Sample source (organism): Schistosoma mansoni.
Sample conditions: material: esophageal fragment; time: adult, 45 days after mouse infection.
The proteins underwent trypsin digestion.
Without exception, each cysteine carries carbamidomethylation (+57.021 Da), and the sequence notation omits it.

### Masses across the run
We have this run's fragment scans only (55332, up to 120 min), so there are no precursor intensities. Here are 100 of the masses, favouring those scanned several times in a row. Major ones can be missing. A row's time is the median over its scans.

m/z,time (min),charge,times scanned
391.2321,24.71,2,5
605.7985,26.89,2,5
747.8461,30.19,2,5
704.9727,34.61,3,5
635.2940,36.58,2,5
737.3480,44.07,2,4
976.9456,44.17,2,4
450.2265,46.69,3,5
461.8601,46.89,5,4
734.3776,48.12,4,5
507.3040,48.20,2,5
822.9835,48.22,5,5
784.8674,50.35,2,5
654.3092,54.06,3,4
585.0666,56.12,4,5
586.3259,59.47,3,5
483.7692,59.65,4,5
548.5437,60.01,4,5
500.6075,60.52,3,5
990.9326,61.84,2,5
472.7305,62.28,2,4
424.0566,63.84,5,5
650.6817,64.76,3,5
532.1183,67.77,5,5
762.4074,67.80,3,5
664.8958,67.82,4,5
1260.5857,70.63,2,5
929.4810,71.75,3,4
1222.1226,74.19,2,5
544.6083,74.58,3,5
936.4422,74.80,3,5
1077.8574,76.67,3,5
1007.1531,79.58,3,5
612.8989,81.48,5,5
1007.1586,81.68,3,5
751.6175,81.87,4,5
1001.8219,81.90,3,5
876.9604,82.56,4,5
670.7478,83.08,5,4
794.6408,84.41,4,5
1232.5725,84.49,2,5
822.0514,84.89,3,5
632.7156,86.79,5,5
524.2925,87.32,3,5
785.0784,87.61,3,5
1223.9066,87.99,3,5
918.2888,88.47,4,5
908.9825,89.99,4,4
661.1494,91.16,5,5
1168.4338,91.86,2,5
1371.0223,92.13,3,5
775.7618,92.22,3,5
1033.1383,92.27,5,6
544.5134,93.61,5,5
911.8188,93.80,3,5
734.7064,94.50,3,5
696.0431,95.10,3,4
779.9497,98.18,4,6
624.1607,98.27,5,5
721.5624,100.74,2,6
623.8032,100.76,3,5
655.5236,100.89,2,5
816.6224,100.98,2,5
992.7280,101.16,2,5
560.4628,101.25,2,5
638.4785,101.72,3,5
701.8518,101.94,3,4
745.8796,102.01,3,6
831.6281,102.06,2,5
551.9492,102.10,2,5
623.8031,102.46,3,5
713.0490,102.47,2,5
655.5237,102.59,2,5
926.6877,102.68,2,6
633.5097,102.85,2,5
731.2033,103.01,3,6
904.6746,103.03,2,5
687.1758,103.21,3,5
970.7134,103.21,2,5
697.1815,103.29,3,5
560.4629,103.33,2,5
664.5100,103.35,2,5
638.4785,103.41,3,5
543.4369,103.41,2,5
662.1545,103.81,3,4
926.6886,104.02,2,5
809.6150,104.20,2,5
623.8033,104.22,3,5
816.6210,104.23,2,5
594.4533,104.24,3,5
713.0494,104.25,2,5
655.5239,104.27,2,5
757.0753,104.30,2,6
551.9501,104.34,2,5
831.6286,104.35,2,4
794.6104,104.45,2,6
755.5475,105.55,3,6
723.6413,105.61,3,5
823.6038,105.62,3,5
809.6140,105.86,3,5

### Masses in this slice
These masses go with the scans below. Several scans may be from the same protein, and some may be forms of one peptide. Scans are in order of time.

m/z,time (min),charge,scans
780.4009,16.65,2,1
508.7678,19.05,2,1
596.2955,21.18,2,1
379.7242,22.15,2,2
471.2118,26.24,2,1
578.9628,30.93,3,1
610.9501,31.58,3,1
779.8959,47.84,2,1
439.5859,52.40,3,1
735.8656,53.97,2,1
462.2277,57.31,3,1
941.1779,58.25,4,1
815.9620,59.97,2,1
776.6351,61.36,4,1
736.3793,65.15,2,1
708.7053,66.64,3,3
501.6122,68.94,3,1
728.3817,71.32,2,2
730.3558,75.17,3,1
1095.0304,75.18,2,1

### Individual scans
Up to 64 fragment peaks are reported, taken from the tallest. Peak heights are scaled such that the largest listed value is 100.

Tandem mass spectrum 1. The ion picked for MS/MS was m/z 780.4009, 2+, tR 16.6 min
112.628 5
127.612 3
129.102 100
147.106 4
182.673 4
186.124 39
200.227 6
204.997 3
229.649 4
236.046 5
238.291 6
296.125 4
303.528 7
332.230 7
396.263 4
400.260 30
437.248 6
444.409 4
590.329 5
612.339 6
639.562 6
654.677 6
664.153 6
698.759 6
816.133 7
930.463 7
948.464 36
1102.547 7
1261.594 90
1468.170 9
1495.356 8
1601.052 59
Peptide call: LGKPSEPTDTSDKGK
Probability: 90%
Other contenders: none found
Peak labels:
| m/z | ion |
|---|---|
| 129.102 | y1-H2O |
| 1261.594 | y12 |
| 186.124 | y2-H2O |
| 948.464 | y9 |
| 930.463 | y9-H2O |
| 332.230 | y3 |
| 612.339 | b6 |
| 396.263 | b4 |

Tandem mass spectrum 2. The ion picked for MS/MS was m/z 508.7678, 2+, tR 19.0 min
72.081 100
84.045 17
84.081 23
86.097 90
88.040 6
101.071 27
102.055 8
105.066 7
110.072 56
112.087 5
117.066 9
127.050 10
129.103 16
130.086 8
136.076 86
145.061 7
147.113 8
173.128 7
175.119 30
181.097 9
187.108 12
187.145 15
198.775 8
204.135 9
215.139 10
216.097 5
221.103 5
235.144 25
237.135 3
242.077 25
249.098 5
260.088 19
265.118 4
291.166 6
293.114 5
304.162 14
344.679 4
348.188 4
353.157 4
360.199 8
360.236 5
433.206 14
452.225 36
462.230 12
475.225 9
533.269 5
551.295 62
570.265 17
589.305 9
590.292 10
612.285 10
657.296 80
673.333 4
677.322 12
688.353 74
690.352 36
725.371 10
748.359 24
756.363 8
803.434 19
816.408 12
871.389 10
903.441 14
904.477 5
Peptide call: ISQHVNYR
Probability: 99%
Other contenders: none found
Peak labels:
| m/z | ion |
|---|---|
| 72.081 | imm(V) |
| 86.097 | imm(L/I) |
| 136.076 | imm(Y) |
| 688.353 | y5 |
| 551.295 | y4 |
| 110.072 | imm(H) |
| 452.225 | y3 |
| 175.119 | y1 |
| 101.071 | imm(Q) |
| 84.045 | imm(Q-NH3) |
| 903.441 | y7 |
| 816.408 | y6 |
| 173.128 | a2 |
| 112.087 | imm(R-NH3) |
| 216.097 | SQ internal |
| 344.679 | y5++ |
| 353.157 | SQH internal |
| 237.135 | HV internal |

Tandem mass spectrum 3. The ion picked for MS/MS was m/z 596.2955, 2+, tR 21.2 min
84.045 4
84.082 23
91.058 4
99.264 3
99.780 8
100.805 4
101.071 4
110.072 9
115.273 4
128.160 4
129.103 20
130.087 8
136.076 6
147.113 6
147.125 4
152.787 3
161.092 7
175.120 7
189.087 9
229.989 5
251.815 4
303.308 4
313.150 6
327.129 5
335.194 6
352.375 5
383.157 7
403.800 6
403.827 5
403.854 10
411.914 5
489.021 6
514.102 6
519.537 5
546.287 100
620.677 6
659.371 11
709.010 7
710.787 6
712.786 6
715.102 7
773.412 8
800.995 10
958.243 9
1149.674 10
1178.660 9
Peptide call: TSTENIPNTSK
Probability: 99%
Other contenders: none found
Peak labels:
| m/z | ion |
|---|---|
| 546.287 | y5 |
| 84.082 | imm(K-NH3) |
| 129.103 | y1-H2O |
| 659.371 | y6 |
| 189.087 | b2 |
| 773.412 | y7 |
| 130.087 | y1-NH3 |
| 161.092 | a2 |
| 147.113 | y1 |
| 313.150 | PNT internal |
| 335.194 | y3 |
| 84.045 | imm(E-H2O) |

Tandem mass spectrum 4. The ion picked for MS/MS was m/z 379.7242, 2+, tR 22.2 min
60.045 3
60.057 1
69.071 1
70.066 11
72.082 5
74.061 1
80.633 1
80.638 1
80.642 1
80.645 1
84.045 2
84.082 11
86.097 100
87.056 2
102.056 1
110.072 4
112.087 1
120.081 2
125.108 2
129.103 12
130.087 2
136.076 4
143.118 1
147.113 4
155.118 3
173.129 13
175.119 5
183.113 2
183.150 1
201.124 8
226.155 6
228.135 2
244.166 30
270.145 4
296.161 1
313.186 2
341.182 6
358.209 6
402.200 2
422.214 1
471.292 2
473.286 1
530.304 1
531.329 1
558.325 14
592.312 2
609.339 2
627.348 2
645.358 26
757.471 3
Peptide call: LSSLNPK
Probability: 99%
Other contenders: none found
Peak labels:
| m/z | ion |
|---|---|
| 86.097 | imm(L/I) |
| 244.166 | y2 |
| 645.358 | y6 |
| 558.325 | y5 |
| 173.129 | a2 |
| 129.103 | y1-H2O |
| 84.082 | imm(K-NH3) |
| 70.066 | imm(P) |
| 201.124 | b2 |
| 358.209 | y3 |
| 341.182 | y3-NH3 |
| 226.155 | y2-H2O |
| 147.113 | y1 |
| 270.145 | b3-H2O |
| 60.045 | imm(S) |
| 402.200 | SSLN internal |
| 627.348 | y6-H2O |
| 130.087 | y1-NH3 |
| 471.292 | y4 |
| 87.056 | imm(N) |
| 183.113 | b2-H2O |
| 228.135 | LN internal |

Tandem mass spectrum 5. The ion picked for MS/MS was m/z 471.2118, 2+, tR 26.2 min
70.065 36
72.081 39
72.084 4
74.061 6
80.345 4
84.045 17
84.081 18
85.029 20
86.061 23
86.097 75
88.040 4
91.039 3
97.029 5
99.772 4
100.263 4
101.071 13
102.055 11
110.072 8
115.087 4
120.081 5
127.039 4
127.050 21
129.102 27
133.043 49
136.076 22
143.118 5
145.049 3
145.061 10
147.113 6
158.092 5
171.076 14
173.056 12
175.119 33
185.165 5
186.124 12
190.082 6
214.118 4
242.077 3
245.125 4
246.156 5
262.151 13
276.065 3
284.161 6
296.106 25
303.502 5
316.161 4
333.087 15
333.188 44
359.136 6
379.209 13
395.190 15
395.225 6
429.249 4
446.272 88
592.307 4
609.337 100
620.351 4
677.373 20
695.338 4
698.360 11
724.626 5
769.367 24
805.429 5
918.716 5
Peptide call: GDCYLASR
Probability: 99%
Other contenders: none found
Peak labels:
| m/z | ion |
|---|---|
| 609.337 | y5 |
| 446.272 | y4 |
| 86.097 | imm(L/I) |
| 133.043 | imm(C(cam)) |
| 333.188 | y3 |
| 175.119 | y1 |
| 769.367 | y6 |
| 136.076 | imm(Y) |
| 333.087 | b3 |
| 262.151 | y2 |
| 173.056 | b2 |
| 145.061 | a2 |
| 158.092 | y1-NH3 |
| 316.161 | y3-NH3 |
| 429.249 | y4-NH3 |
| 88.040 | imm(D) |
| 592.307 | y5-NH3 |
| 245.125 | y2-NH3 |
| 276.065 | DC internal |

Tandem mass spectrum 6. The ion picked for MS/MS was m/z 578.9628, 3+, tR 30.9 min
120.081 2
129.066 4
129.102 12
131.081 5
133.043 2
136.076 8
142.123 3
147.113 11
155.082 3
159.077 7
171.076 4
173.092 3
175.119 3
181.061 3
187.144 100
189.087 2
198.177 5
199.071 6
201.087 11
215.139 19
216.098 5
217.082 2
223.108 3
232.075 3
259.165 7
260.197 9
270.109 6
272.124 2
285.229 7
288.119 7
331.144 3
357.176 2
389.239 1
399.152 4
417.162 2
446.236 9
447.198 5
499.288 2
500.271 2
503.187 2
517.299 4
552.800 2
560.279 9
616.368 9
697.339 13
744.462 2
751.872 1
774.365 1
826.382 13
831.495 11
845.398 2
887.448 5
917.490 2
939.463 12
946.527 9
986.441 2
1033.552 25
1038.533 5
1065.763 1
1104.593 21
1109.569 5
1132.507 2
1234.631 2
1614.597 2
Peptide call: TLESAEASDSKVQELK
Probability: 99%
Other contenders: none found
Peak labels:
| m/z | ion |
|---|---|
| 187.144 | a2 |
| 1033.552 | y9 |
| 1104.593 | y10 |
| 215.139 | b2 |
| 129.102 | y1-H2O |
| 147.113 | y1 |
| 831.495 | y7 |
| 201.087 | AE internal |
| 946.527 | y8 |
| 616.368 | y5 |
| 260.197 | y2 |
| 159.077 | SA internal |
| 288.119 | ESA internal |
| 199.071 | ES-H2O internal |
| 270.109 | ESA-H2O internal |
| 131.081 | SA-CO internal |
| 517.299 | y4 |
| 173.092 | AE-CO internal |
| 272.124 | AEA internal |
| 744.462 | y6 |
| 189.087 | ES-CO internal |
| 217.082 | ES internal |
| 500.271 | y4-NH3 |
| 499.288 | y4-H2O |
| 417.162 | ESAE internal |
| 357.176 | VQE internal |
| 552.800 | y10++ |
| 751.872 | y14-H2O++ |
| 389.239 | y3 |
Apparently also in the isolation window: TNSYCAVIEHNPSSR (3+), giving y1 175.119, b2 216.098, y4 446.236, y5 560.279, y6 697.339, y7 826.382, y8 939.463, y9 1038.533, y10 1109.569

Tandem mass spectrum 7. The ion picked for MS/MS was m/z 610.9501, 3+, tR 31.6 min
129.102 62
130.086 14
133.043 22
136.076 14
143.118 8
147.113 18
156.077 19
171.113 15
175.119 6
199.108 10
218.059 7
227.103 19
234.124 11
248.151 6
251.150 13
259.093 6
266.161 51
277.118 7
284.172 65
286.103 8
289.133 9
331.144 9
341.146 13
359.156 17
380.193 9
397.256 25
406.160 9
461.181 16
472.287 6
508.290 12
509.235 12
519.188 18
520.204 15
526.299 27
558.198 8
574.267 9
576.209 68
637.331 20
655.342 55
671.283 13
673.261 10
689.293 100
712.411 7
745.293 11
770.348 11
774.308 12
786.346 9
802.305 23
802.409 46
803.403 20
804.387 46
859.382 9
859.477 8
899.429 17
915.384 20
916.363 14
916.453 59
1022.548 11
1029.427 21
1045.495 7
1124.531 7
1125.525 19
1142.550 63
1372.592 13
Peptide call: IGCKDDPENFEEIHK
Probability: 99%
Other contenders: none found
Peak labels:
| m/z | ion |
|---|---|
| 689.293 | b6 |
| 284.172 | y2 |
| 1142.550 | y9 |
| 129.102 | y1-H2O |
| 916.453 | y7 |
| 655.342 | y5 |
| 266.161 | y2-H2O |
| 802.409 | y6 |
| 526.299 | y4 |
| 397.256 | y3 |
| 133.043 | imm(C(cam)) |
| 1029.427 | b9 |
| 637.331 | y5-H2O |
| 915.384 | b8 |
| 1125.525 | y9-NH3 |
| 227.103 | PE internal |
| 147.113 | y1 |
| 519.188 | CKDD internal |
| 899.429 | y7-NH3 |
| 359.156 | KDD internal |
| 461.181 | GCKD internal |
| 171.113 | b2 |
| 520.204 | ENFE internal |
| 130.086 | y1-NH3 |
| 1372.592 | y11 |
| 251.150 | IH internal |
| 341.146 | PEN internal |
| 671.283 | b6-H2O |
| 508.290 | y4-H2O |
| 509.235 | EEIH internal |
| 199.108 | PE-CO internal |
| 786.346 | b7 |
| 289.133 | CK internal |
| 859.382 | y14++ |
| 380.193 | EIH internal |
| 406.160 | FEE internal |
| 331.144 | b3 |
| 574.267 | b5 |
| 143.118 | a2 |
| 218.059 | GC internal |
| 1045.495 | y8 |
| 277.118 | FE internal |
| 1124.531 | y9-H2O |
| 259.093 | EE internal |

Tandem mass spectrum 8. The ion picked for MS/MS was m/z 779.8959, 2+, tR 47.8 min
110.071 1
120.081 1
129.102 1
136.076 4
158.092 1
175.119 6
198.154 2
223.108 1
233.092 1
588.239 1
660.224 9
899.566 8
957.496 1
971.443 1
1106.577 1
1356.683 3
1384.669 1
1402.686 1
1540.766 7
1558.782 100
Peptide call: YSANSDIVVITAGAR with a sodium ion in place of a proton (+21.982 Da); the site is not settled
Probability: 40%
Other contenders: none of these [60%]
Peak labels:
| m/z | ion |
|---|---|
| 1558.782 | precursor |
| 660.224 | b6 |
| 899.566 | y9 |
| 175.119 | y1 |
| 136.076 | imm(Y) |
| 1356.683 | a14 |
| 1106.577 | y11-NH3 |
| 223.108 | a2 |
| 233.092 | b2-H2O |
| 971.443 | b9 |
| 158.092 | y1-NH3 |
| 1384.669 | b14 |

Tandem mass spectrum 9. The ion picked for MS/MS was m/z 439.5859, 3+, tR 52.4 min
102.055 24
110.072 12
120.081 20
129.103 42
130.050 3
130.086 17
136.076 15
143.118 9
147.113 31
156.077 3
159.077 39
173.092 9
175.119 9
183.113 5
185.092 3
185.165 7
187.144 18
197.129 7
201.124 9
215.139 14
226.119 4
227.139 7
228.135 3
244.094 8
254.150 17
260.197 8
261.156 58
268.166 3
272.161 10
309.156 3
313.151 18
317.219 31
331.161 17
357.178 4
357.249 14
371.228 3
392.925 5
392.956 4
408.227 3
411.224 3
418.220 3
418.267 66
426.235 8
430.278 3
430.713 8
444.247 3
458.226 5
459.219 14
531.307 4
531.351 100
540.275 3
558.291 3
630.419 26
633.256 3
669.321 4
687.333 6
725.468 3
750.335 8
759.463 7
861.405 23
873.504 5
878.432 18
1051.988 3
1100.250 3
Peptide call: SAATLNEVITGIK
Probability: 99%
Other contenders: none found
Peak labels:
| m/z | ion |
|---|---|
| 531.351 | y5 |
| 418.267 | y4 |
| 129.103 | y1-H2O |
| 159.077 | b2 |
| 147.113 | y1 |
| 317.219 | y3 |
| 630.419 | y6 |
| 102.055 | imm(E) |
| 313.151 | b4-H2O |
| 187.144 | TL-CO internal |
| 254.150 | ITG-H2O internal |
| 130.086 | y1-NH3 |
| 331.161 | b4 |
| 215.139 | TL internal |
| 272.161 | ITG internal |
| 173.092 | AT internal |
| 201.124 | y4-NH3++ |
| 426.235 | b5-H2O |
| 260.197 | y2 |
| 244.094 | NE internal |
| 197.129 | TL-H2O internal |
| 759.463 | y7 |
| 687.333 | b7 |
| 873.504 | y8 |
| 458.226 | TLNE internal |
| 669.321 | b7-H2O |
| 357.178 | LNE internal |
| 540.275 | b6-H2O |
| 228.135 | LN internal |
| 444.247 | b5 |
| 371.228 | y7-H2O++ |
| 558.291 | b6 |

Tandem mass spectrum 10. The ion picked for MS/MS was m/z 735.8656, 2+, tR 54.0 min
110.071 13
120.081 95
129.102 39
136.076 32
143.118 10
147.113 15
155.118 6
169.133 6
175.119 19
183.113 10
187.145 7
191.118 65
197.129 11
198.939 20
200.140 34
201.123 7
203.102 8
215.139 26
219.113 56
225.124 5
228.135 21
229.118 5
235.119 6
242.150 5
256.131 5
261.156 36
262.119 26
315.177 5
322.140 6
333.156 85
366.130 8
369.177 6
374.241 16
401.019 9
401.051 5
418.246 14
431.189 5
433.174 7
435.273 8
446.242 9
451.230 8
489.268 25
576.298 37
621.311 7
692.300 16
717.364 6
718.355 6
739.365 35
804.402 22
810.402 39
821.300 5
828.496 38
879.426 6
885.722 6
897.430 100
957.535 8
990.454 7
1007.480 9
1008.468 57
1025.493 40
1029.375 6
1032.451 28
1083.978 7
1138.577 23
Peptide call: AFNLQSAYSDLNK
Probability: 99%
Other contenders: none found
Peak labels:
| m/z | ion |
|---|---|
| 897.430 | y8 |
| 120.081 | imm(F) |
| 333.156 | b3 |
| 191.118 | a2 |
| 1008.468 | y9-NH3 |
| 219.113 | b2 |
| 1025.493 | y9 |
| 129.102 | y1-H2O |
| 810.402 | y7 |
| 576.298 | y5 |
| 261.156 | y2 |
| 739.365 | y6 |
| 200.140 | NL-CO internal |
| 136.076 | imm(Y) |
| 262.119 | FN internal |
| 489.268 | y4 |
| 1138.577 | y10 |
| 228.135 | NL internal |
| 374.241 | y3 |
| 147.113 | y1 |
| 418.246 | a4 |
| 1007.480 | y9-H2O |
| 446.242 | b4 |
| 366.130 | YSD internal |
| 201.123 | DL-CO internal |
| 322.140 | SAY internal |
| 879.426 | y8-H2O |
| 242.150 | LQ internal |
| 229.118 | DL internal |

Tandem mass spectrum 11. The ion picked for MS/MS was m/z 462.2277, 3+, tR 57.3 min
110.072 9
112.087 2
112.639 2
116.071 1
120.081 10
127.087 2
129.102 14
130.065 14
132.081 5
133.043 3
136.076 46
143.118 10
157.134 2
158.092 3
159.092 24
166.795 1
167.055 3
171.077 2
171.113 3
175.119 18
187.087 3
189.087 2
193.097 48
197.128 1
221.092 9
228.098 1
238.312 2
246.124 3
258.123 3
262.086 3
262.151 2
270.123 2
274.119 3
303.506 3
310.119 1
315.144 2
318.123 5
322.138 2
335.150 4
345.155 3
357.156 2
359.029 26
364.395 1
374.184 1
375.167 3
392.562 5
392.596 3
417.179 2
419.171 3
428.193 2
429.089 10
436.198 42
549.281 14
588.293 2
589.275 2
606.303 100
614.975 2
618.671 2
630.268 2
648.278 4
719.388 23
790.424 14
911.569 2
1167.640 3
Peptide call: GYTSWAIGLTCR
Probability: 99%
Other contenders: none found
Peak labels:
| m/z | ion |
|---|---|
| 606.303 | y5 |
| 193.097 | a2 |
| 136.076 | imm(Y) |
| 436.198 | y3 |
| 159.092 | imm(W) |
| 719.388 | y6 |
| 175.119 | y1 |
| 790.424 | y7 |
| 549.281 | y4 |
| 143.118 | IG-CO internal |
| 221.092 | b2 |
| 318.123 | y2-NH3 |
| 648.278 | b6-H2O |
| 335.150 | y2 |
| 375.167 | TSW internal |
| 171.113 | IG internal |
| 158.092 | y1-NH3 |
| 274.119 | SW internal |
| 345.155 | SWA internal |
| 258.123 | WA internal |
| 419.171 | y3-NH3 |
| 246.124 | SW-CO internal |
| 262.086 | TC internal |
| 133.043 | imm(C(cam)) |
| 588.293 | y5-H2O |
| 112.087 | imm(R-NH3) |
| 357.156 | TSW-H2O internal |
| 589.275 | y5-NH3 |
| 171.077 | TS-H2O internal |
| 322.138 | b3 |
| 189.087 | TS internal |

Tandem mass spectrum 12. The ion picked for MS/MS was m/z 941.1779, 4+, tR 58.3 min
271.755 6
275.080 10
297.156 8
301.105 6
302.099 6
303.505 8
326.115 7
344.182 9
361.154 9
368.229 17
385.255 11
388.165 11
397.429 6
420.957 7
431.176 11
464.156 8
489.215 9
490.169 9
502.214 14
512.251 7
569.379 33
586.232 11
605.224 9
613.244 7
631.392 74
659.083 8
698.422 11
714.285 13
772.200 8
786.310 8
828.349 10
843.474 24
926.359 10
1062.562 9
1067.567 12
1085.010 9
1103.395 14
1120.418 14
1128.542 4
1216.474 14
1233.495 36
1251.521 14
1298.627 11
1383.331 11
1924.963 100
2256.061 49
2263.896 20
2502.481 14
Peptide call: SLDDAENTCNLCLSEDPELTEEERNEELAPIR
Probability: 90%
Other contenders: none found
Peak labels:
| m/z | ion |
|---|---|
| 1924.963 | y16 |
| 2256.061 | y19 |
| 1233.495 | b11 |
| 569.379 | y5 |
| 368.229 | y3-NH3 |
| 1103.395 | b10-NH3 |
| 1216.474 | b11-NH3 |
| 502.214 | b5 |
| 1120.418 | b10 |
| 388.165 | CNL internal |
| 698.422 | y6 |
| 431.176 | b4 |
| 385.255 | y3 |
| 275.080 | CN internal |
| 1085.010 | y18++ |
| 490.169 | NTCN internal |
| 361.154 | CLS internal |
| 489.215 | TCNL internal |
| 344.182 | ELT internal |
| 613.244 | b6-H2O |
| 302.099 | DDA internal |
| 1128.542 | y19++ |

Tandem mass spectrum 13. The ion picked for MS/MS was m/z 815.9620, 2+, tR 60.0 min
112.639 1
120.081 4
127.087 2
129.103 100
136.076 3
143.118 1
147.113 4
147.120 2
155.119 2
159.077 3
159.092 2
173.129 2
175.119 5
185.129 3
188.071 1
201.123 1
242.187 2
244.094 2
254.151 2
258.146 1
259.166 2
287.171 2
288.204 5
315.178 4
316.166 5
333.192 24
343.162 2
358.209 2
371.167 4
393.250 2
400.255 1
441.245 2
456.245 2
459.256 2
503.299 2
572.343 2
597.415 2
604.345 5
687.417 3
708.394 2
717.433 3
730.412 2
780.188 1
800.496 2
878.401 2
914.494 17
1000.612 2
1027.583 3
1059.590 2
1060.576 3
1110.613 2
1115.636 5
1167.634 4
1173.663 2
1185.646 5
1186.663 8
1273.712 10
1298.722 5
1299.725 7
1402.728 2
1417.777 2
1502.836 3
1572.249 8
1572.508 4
Peptide call: KSAATLNEVITGIKW
Probability: 99%
Other contenders: none found
Peak labels:
| m/z | ion |
|---|---|
| 333.192 | y2 |
| 914.494 | b9 |
| 1273.712 | y11 |
| 1299.725 | b13 M+1 |
| 1298.722 | b13 |
| 1185.646 | b12 |
| 604.345 | y5 |
| 316.166 | y2-NH3 |
| 1167.634 | b12-H2O |
| 717.433 | y6 |
| 1027.583 | b10 |
| 1502.836 | y14 |
| 358.209 | b4 |
| 572.343 | b6 |
| 343.162 | NEV internal |
| 1110.613 | b11-H2O |
| 287.171 | b3 |
| 441.245 | b5-H2O |
| 159.092 | imm(W) |
| 1059.590 | y9 |
| 503.299 | y4 |
| 708.394 | y13++ |
| 459.256 | b5 |
| 456.245 | LNEV internal |
| 400.255 | TGIK internal |

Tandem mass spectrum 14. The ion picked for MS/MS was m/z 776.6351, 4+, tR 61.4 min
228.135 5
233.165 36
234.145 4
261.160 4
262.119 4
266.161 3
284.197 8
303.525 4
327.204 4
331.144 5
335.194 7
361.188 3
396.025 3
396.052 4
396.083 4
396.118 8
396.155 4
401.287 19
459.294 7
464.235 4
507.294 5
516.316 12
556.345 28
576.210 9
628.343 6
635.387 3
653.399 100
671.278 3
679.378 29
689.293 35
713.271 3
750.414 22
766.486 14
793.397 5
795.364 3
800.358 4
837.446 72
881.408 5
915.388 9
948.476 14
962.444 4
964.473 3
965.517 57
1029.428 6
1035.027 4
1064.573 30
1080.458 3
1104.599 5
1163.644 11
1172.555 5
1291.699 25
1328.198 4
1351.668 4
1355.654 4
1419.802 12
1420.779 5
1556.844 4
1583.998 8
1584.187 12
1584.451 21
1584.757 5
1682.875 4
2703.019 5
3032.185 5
Compared with scan 7, the neutral mass is about 1272.68 Da heavier. Shared peaks include scan 7's b3, b6, b8 and b9. Moved by the same mass: scan 7's y1 to 1419.802 (y12 here), y2 to 1556.844 (y13 here).
Peptide call: IGCKDDPENFEEIHKQVVQSAYDIIR
Probability: 99%
Other contenders: none found
Peak labels:
| m/z | ion |
|---|---|
| 837.446 | y7 |
| 689.293 | b6 |
| 1064.573 | y9 |
| 679.378 | y5 |
| 1291.699 | y11 |
| 750.414 | y6 |
| 401.287 | y3 |
| 948.476 | y8-NH3 |
| 1419.802 | y12 |
| 516.316 | y4 |
| 1163.644 | y10 |
| 915.388 | b8 |
| 1029.428 | b9 |
| 331.144 | b3 |
| 228.135 | QV internal |
| 262.119 | NF internal |
| 1556.844 | y13 |
| 327.204 | QVV internal |
| 671.278 | b6-H2O |
| 266.161 | HK internal |

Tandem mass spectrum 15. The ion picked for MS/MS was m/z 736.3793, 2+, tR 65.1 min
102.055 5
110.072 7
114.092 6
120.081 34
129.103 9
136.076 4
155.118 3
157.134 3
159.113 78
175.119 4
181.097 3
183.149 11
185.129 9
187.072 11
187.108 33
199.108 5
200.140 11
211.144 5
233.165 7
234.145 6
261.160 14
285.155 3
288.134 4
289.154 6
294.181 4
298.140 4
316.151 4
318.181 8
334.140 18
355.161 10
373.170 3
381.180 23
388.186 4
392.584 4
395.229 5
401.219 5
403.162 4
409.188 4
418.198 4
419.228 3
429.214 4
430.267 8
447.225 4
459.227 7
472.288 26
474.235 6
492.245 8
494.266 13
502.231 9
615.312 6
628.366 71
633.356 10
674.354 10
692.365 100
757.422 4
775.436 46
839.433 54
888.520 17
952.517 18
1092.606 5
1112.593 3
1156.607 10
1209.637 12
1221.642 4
Peptide call: SVEGFLFPTIM[Oxidation]SK
Probability: 75%
Other contenders: none of these [25%]
Peak labels:
| m/z | ion |
|---|---|
| 692.365 | y6 |
| 159.113 | a2 |
| 628.366 | y6-CH4SO |
| 839.433 | y7 |
| 775.436 | y7-CH4SO |
| 120.081 | imm(F) |
| 187.108 | b2 |
| 381.180 | y3 |
| 334.140 | EGF internal |
| 952.517 | y8 |
| 888.520 | y8-CH4SO |
| 261.160 | FL internal |
| 494.266 | y4 |
| 187.072 | EG internal |
| 1156.607 | y10 |
| 674.354 | y6-H2O |
| 355.161 | b4-H2O |
| 502.231 | b5-H2O |
| 129.103 | y1-H2O |
| 318.181 | GFL internal |
| 430.267 | y4-CH4SO |
| 233.165 | FL-CO internal |
| 459.227 | PTIM[Oxidation] internal |
| 234.145 | y2 |
| 615.312 | b6-H2O |
| 199.108 | PT internal |
| 102.055 | imm(E) |
| 1092.606 | y10-CH4SO |
| 316.151 | b3 |
| 298.140 | b3-H2O |
| 447.225 | EGFL internal |
| 181.097 | PT-H2O internal |
| 373.170 | b4 |

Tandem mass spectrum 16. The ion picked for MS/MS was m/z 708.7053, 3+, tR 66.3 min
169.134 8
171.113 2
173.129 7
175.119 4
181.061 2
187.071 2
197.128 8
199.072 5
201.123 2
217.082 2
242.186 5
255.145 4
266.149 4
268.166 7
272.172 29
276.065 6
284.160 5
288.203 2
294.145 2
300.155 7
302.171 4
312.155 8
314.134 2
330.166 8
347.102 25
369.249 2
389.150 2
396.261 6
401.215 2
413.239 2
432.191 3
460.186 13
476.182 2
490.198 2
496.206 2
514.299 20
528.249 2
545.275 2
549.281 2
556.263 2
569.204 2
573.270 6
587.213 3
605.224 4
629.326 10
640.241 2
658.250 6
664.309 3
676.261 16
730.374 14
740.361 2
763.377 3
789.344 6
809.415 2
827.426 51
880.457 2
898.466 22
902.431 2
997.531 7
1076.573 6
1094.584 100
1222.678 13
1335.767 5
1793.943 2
Peptide call: [Acetyl]-SSICDALLKPVAPTDIEPR
Probability: 99%
Other contenders: none found
Peak labels:
| m/z | ion |
|---|---|
| 1094.584 | y10 |
| 827.426 | y7 |
| 272.172 | y2 |
| 347.102 | CDA internal |
| 898.466 | y8 |
| 514.299 | y4 |
| 676.261 | b6 |
| 730.374 | y6 |
| 460.186 | ICDA internal |
| 1222.678 | y11 |
| 629.326 | y5 |
| 197.128 | PV internal |
| 330.166 | b3 |
| 169.134 | PV-CO internal |
| 312.155 | b3-H2O |
| 268.166 | PVA internal |
| 997.531 | y9 |
| 300.155 | DAL internal |
| 173.129 | SI-CO internal |
| 396.261 | KPVA internal |
| 789.344 | b7 |
| 658.250 | b6-H2O |
| 276.065 | CD internal |
| 1076.573 | y10-H2O |
| 199.072 | b2-H2O |
| 1335.767 | y12 |
| 242.186 | LK internal |
| 255.145 | y2-NH3 |
| 175.119 | y1 |
| 302.171 | a3 |
| 605.224 | b5 |
| 587.213 | b5-H2O |
| 171.113 | VA internal |
| 490.198 | b4 |
| 401.215 | y3 |
| 413.239 | DALL internal |
| 314.134 | PTD internal |
| 902.431 | b8 |
| 389.150 | ICD internal |
| 809.415 | y7-H2O |
| 556.263 | PTDIE internal |
| 476.182 | SICD internal |
| 217.082 | b2 |
| 201.123 | SI internal |
| 880.457 | y8-H2O |
| 187.071 | DA internal |

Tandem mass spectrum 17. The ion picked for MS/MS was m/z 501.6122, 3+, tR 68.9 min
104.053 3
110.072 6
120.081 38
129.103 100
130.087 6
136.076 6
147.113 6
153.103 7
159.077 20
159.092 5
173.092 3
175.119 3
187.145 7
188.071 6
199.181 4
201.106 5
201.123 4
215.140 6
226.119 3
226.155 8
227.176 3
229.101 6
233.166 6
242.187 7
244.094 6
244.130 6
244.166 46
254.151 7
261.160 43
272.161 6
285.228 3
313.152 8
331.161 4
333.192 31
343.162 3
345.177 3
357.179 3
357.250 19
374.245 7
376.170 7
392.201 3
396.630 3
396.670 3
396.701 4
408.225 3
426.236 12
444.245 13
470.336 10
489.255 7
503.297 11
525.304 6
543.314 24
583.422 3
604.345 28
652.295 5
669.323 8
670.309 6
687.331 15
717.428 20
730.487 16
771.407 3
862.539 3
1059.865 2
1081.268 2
Against scan 13, this peptide measures about 128.09 Da lighter. Recurring here: that scan's y2, y4, y5 and y6. Shifted by that mass: scan 13's b3 to 159.077 (b2 here), b5 to 331.161 (b4 here), b6 to 444.245 (b5 here).
Peptide call: SAATLNEVITGIKW
Probability: 99%
Other contenders: none found
Peak labels:
| m/z | ion |
|---|---|
| 333.192 | y2 |
| 604.345 | y5 |
| 717.428 | y6 |
| 159.077 | b2 |
| 687.331 | b7 |
| 444.245 | b5 |
| 426.236 | b5-H2O |
| 503.297 | y4 |
| 669.323 | b7-H2O |
| 313.152 | b4-H2O |
| 254.151 | ITG-H2O internal |
| 670.309 | b7-NH3 |
| 272.161 | ITG internal |
| 159.092 | imm(W) |
| 331.161 | b4 |
| 357.179 | LNE internal |
| 343.162 | NEV internal |
Apparently also in the isolation window: DKTVVPMFLILPK (3+), giving y1 147.113, b2 244.130, y2 244.166, b3 345.177, y3 357.250, y4 470.336, b5 543.314, y5 583.422, y6 730.487, b7 771.407

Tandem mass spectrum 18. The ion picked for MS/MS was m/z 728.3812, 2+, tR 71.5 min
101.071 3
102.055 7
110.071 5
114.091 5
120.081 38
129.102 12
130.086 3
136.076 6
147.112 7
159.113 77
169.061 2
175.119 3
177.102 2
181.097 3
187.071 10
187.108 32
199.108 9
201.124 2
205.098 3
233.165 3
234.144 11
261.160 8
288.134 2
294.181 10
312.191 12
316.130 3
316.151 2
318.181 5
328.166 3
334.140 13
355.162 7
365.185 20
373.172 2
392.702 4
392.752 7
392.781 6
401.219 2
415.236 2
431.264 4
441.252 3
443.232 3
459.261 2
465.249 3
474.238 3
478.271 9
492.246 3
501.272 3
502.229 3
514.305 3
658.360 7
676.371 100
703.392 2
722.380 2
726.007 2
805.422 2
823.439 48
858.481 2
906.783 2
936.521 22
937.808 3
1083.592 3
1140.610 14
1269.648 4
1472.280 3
Peptide call: SVEGFLFPTIMSK
Probability: 75%
Other contenders: none of these [25%]
Peak labels:
| m/z | ion |
|---|---|
| 676.371 | y6 |
| 159.113 | a2 |
| 823.439 | y7 |
| 120.081 | imm(F) |
| 187.108 | b2 |
| 936.521 | y8 |
| 365.185 | y3 |
| 1140.610 | y10 |
| 334.140 | EGF internal |
| 129.102 | y1-H2O |
| 312.191 | PTI internal |
| 234.144 | y2 |
| 187.071 | EG internal |
| 294.181 | PTI-H2O internal |
| 478.271 | y4 |
| 199.108 | PT internal |
| 261.160 | FL internal |
| 658.360 | y6-H2O |
| 102.055 | imm(E) |
| 355.162 | b4-H2O |
| 147.112 | y1 |
| 318.181 | GFL internal |
| 1269.648 | y11 |
| 181.097 | PT-H2O internal |
| 233.165 | FL-CO internal |
| 502.229 | b5-H2O |
| 1083.592 | y9 |
| 205.098 | GF internal |
| 443.232 | PTIM internal |
| 316.130 | EGF-H2O internal |
| 130.086 | y1-NH3 |
| 465.249 | GFLF internal |
| 805.422 | y7-H2O |
| 459.261 | LFPT internal |
| 177.102 | GF-CO internal |
| 169.061 | EG-H2O internal |
| 316.151 | b3 |
| 373.172 | b4 |

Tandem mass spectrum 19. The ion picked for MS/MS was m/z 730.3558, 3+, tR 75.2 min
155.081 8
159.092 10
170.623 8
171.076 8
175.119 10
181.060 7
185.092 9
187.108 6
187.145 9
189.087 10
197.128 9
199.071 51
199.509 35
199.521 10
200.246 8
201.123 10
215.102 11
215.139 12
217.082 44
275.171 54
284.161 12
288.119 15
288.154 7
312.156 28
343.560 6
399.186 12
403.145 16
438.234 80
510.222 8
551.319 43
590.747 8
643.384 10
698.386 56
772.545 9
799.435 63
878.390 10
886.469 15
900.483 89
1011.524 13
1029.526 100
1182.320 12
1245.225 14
Peptide call: ESLSEADVDTLETTFLYGAK
Probability: 90%
Other contenders: none found
Peak labels:
| m/z | ion |
|---|---|
| 1029.526 | y9 |
| 900.483 | y8 |
| 438.234 | y4 |
| 799.435 | y7 |
| 698.386 | y6 |
| 275.171 | y3 |
| 199.071 | b2-H2O |
| 217.082 | b2 |
| 551.319 | y5 |
| 312.156 | b3-H2O |
| 403.145 | SEAD internal |
| 288.119 | SEA internal |
| 1011.524 | y9-H2O |
| 215.139 | TL internal |
| 399.186 | b4-H2O |
| 215.102 | DV internal |
| 189.087 | a2 |
| 201.123 | y2-NH3 |
| 187.145 | TL-CO internal |
| 197.128 | TL-H2O internal |
| 288.154 | SLS internal |
| 187.108 | DV-CO internal |

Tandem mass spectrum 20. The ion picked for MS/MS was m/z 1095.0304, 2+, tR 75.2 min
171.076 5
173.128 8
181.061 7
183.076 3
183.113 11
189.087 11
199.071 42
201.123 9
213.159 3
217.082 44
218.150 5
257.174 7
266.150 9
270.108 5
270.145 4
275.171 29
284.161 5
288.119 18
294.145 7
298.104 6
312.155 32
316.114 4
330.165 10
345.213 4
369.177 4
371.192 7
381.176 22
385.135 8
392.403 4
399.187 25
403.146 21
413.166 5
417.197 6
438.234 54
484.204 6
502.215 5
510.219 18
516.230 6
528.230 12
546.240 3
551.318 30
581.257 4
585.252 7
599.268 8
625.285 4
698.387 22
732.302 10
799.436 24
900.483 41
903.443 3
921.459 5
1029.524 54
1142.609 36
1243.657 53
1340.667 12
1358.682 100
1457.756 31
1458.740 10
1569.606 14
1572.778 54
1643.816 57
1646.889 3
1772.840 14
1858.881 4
Same neutral mass as scan 19, in a different charge state and at about the same time. Recurring here: that scan's b2, y3, y4, y5, y6, y7, y8 and y9.
Peptide call: ESLSEADVDTLETTFLYGAK
Probability: 99%
Other contenders: none found
Peak labels:
| m/z | ion |
|---|---|
| 1358.682 | y12 |
| 1643.816 | y15 |
| 1572.778 | y14 |
| 438.234 | y4 |
| 1029.524 | y9 |
| 1243.657 | y11 |
| 217.082 | b2 |
| 199.071 | b2-H2O |
| 900.483 | y8 |
| 1142.609 | y10 |
| 312.155 | b3-H2O |
| 1457.756 | y13 |
| 551.318 | y5 |
| 275.171 | y3 |
| 399.187 | b4-H2O |
| 799.436 | y7 |
| 698.387 | y6 |
| 403.146 | SEAD internal |
| 288.119 | SEA internal |
| 528.230 | b5-H2O |
| 1340.667 | y12-H2O |
| 189.087 | a2 |
| 732.302 | b7 |
| 330.165 | b3 |
| 201.123 | y2-NH3 |
| 599.268 | b6-H2O |
| 298.104 | EAD-H2O internal |
| 417.197 | b4 |
| 218.150 | y2 |
| 270.108 | SEA-H2O internal |
| 316.114 | EAD internal |
| 546.240 | b5 |

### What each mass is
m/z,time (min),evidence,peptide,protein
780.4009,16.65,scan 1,LGKPSEPTDTSDKGK,SRP72
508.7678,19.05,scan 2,ISQHVNYR,Sm protein B (G4VKW3)
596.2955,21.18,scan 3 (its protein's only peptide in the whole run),TSTENIPNTSK,WD_REPEATS_REGION domain-containing protein (A0A5K4EZK6) (rests on one peptide)
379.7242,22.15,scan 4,LSSLNPK,L-lactate dehydrogenase (G4VQZ5)
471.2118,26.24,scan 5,GDCYLASR,SRP72
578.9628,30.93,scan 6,TLESAEASDSKVQELK,a variant or close relative of SRP72
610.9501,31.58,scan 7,IGCKDDPENFEEIHK,L-lactate dehydrogenase (G4VQZ5)
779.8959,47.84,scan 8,"YSANSDIVVITAGAR, carrying a sodium ion in place of a proton (+21.982 Da) at an undetermined site (only a guess)","L-lactate dehydrogenase (G4VQZ5), if the peptide is right"
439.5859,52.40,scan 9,SAATLNEVITGIK,L-lactate dehydrogenase (G4VQZ5)
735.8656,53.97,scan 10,AFNLQSAYSDLNK,SRP72
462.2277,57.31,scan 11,GYTSWAIGLTCR,L-lactate dehydrogenase (G4VQZ5)
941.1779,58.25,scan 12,SLDDAENTCNLCLSEDPELTEEERNEELAPIR,SRP72
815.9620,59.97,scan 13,KSAATLNEVITGIKW,L-lactate dehydrogenase (G4VQZ5)
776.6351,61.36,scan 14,IGCKDDPENFEEIHKQVVQSAYDIIR,L-lactate dehydrogenase (G4VQZ5)
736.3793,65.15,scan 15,SVEGFLFPTIM[Oxidation]SK (uncertain),-
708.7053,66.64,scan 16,[Acetyl]-SSICDALLKPVAPTDIEPR,L-lactate dehydrogenase (G4VQZ5)
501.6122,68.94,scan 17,SAATLNEVITGIKW,L-lactate dehydrogenase (G4VQZ5)
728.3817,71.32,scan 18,SVEGFLFPTIMSK (uncertain),-
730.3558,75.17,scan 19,ESLSEADVDTLETTFLYGAK,SRP72
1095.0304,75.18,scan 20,ESLSEADVDTLETTFLYGAK,SRP72

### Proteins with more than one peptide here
- Scans 1, 5, 6, 10, 12, 19 and 20: 6 peptides of Signal recognition particle subunit SRP72 (SRP72, P49965) or of its close relatives.
- Scans 4, 7, 9, 11, 13, 14, 16 and 17: 8 peptides of L-lactate dehydrogenase (G4VQZ5). These scans cover residues 2-20, 211-243, 246-257 and 318-332 of its 332 residues. Scan 8 may belong here too.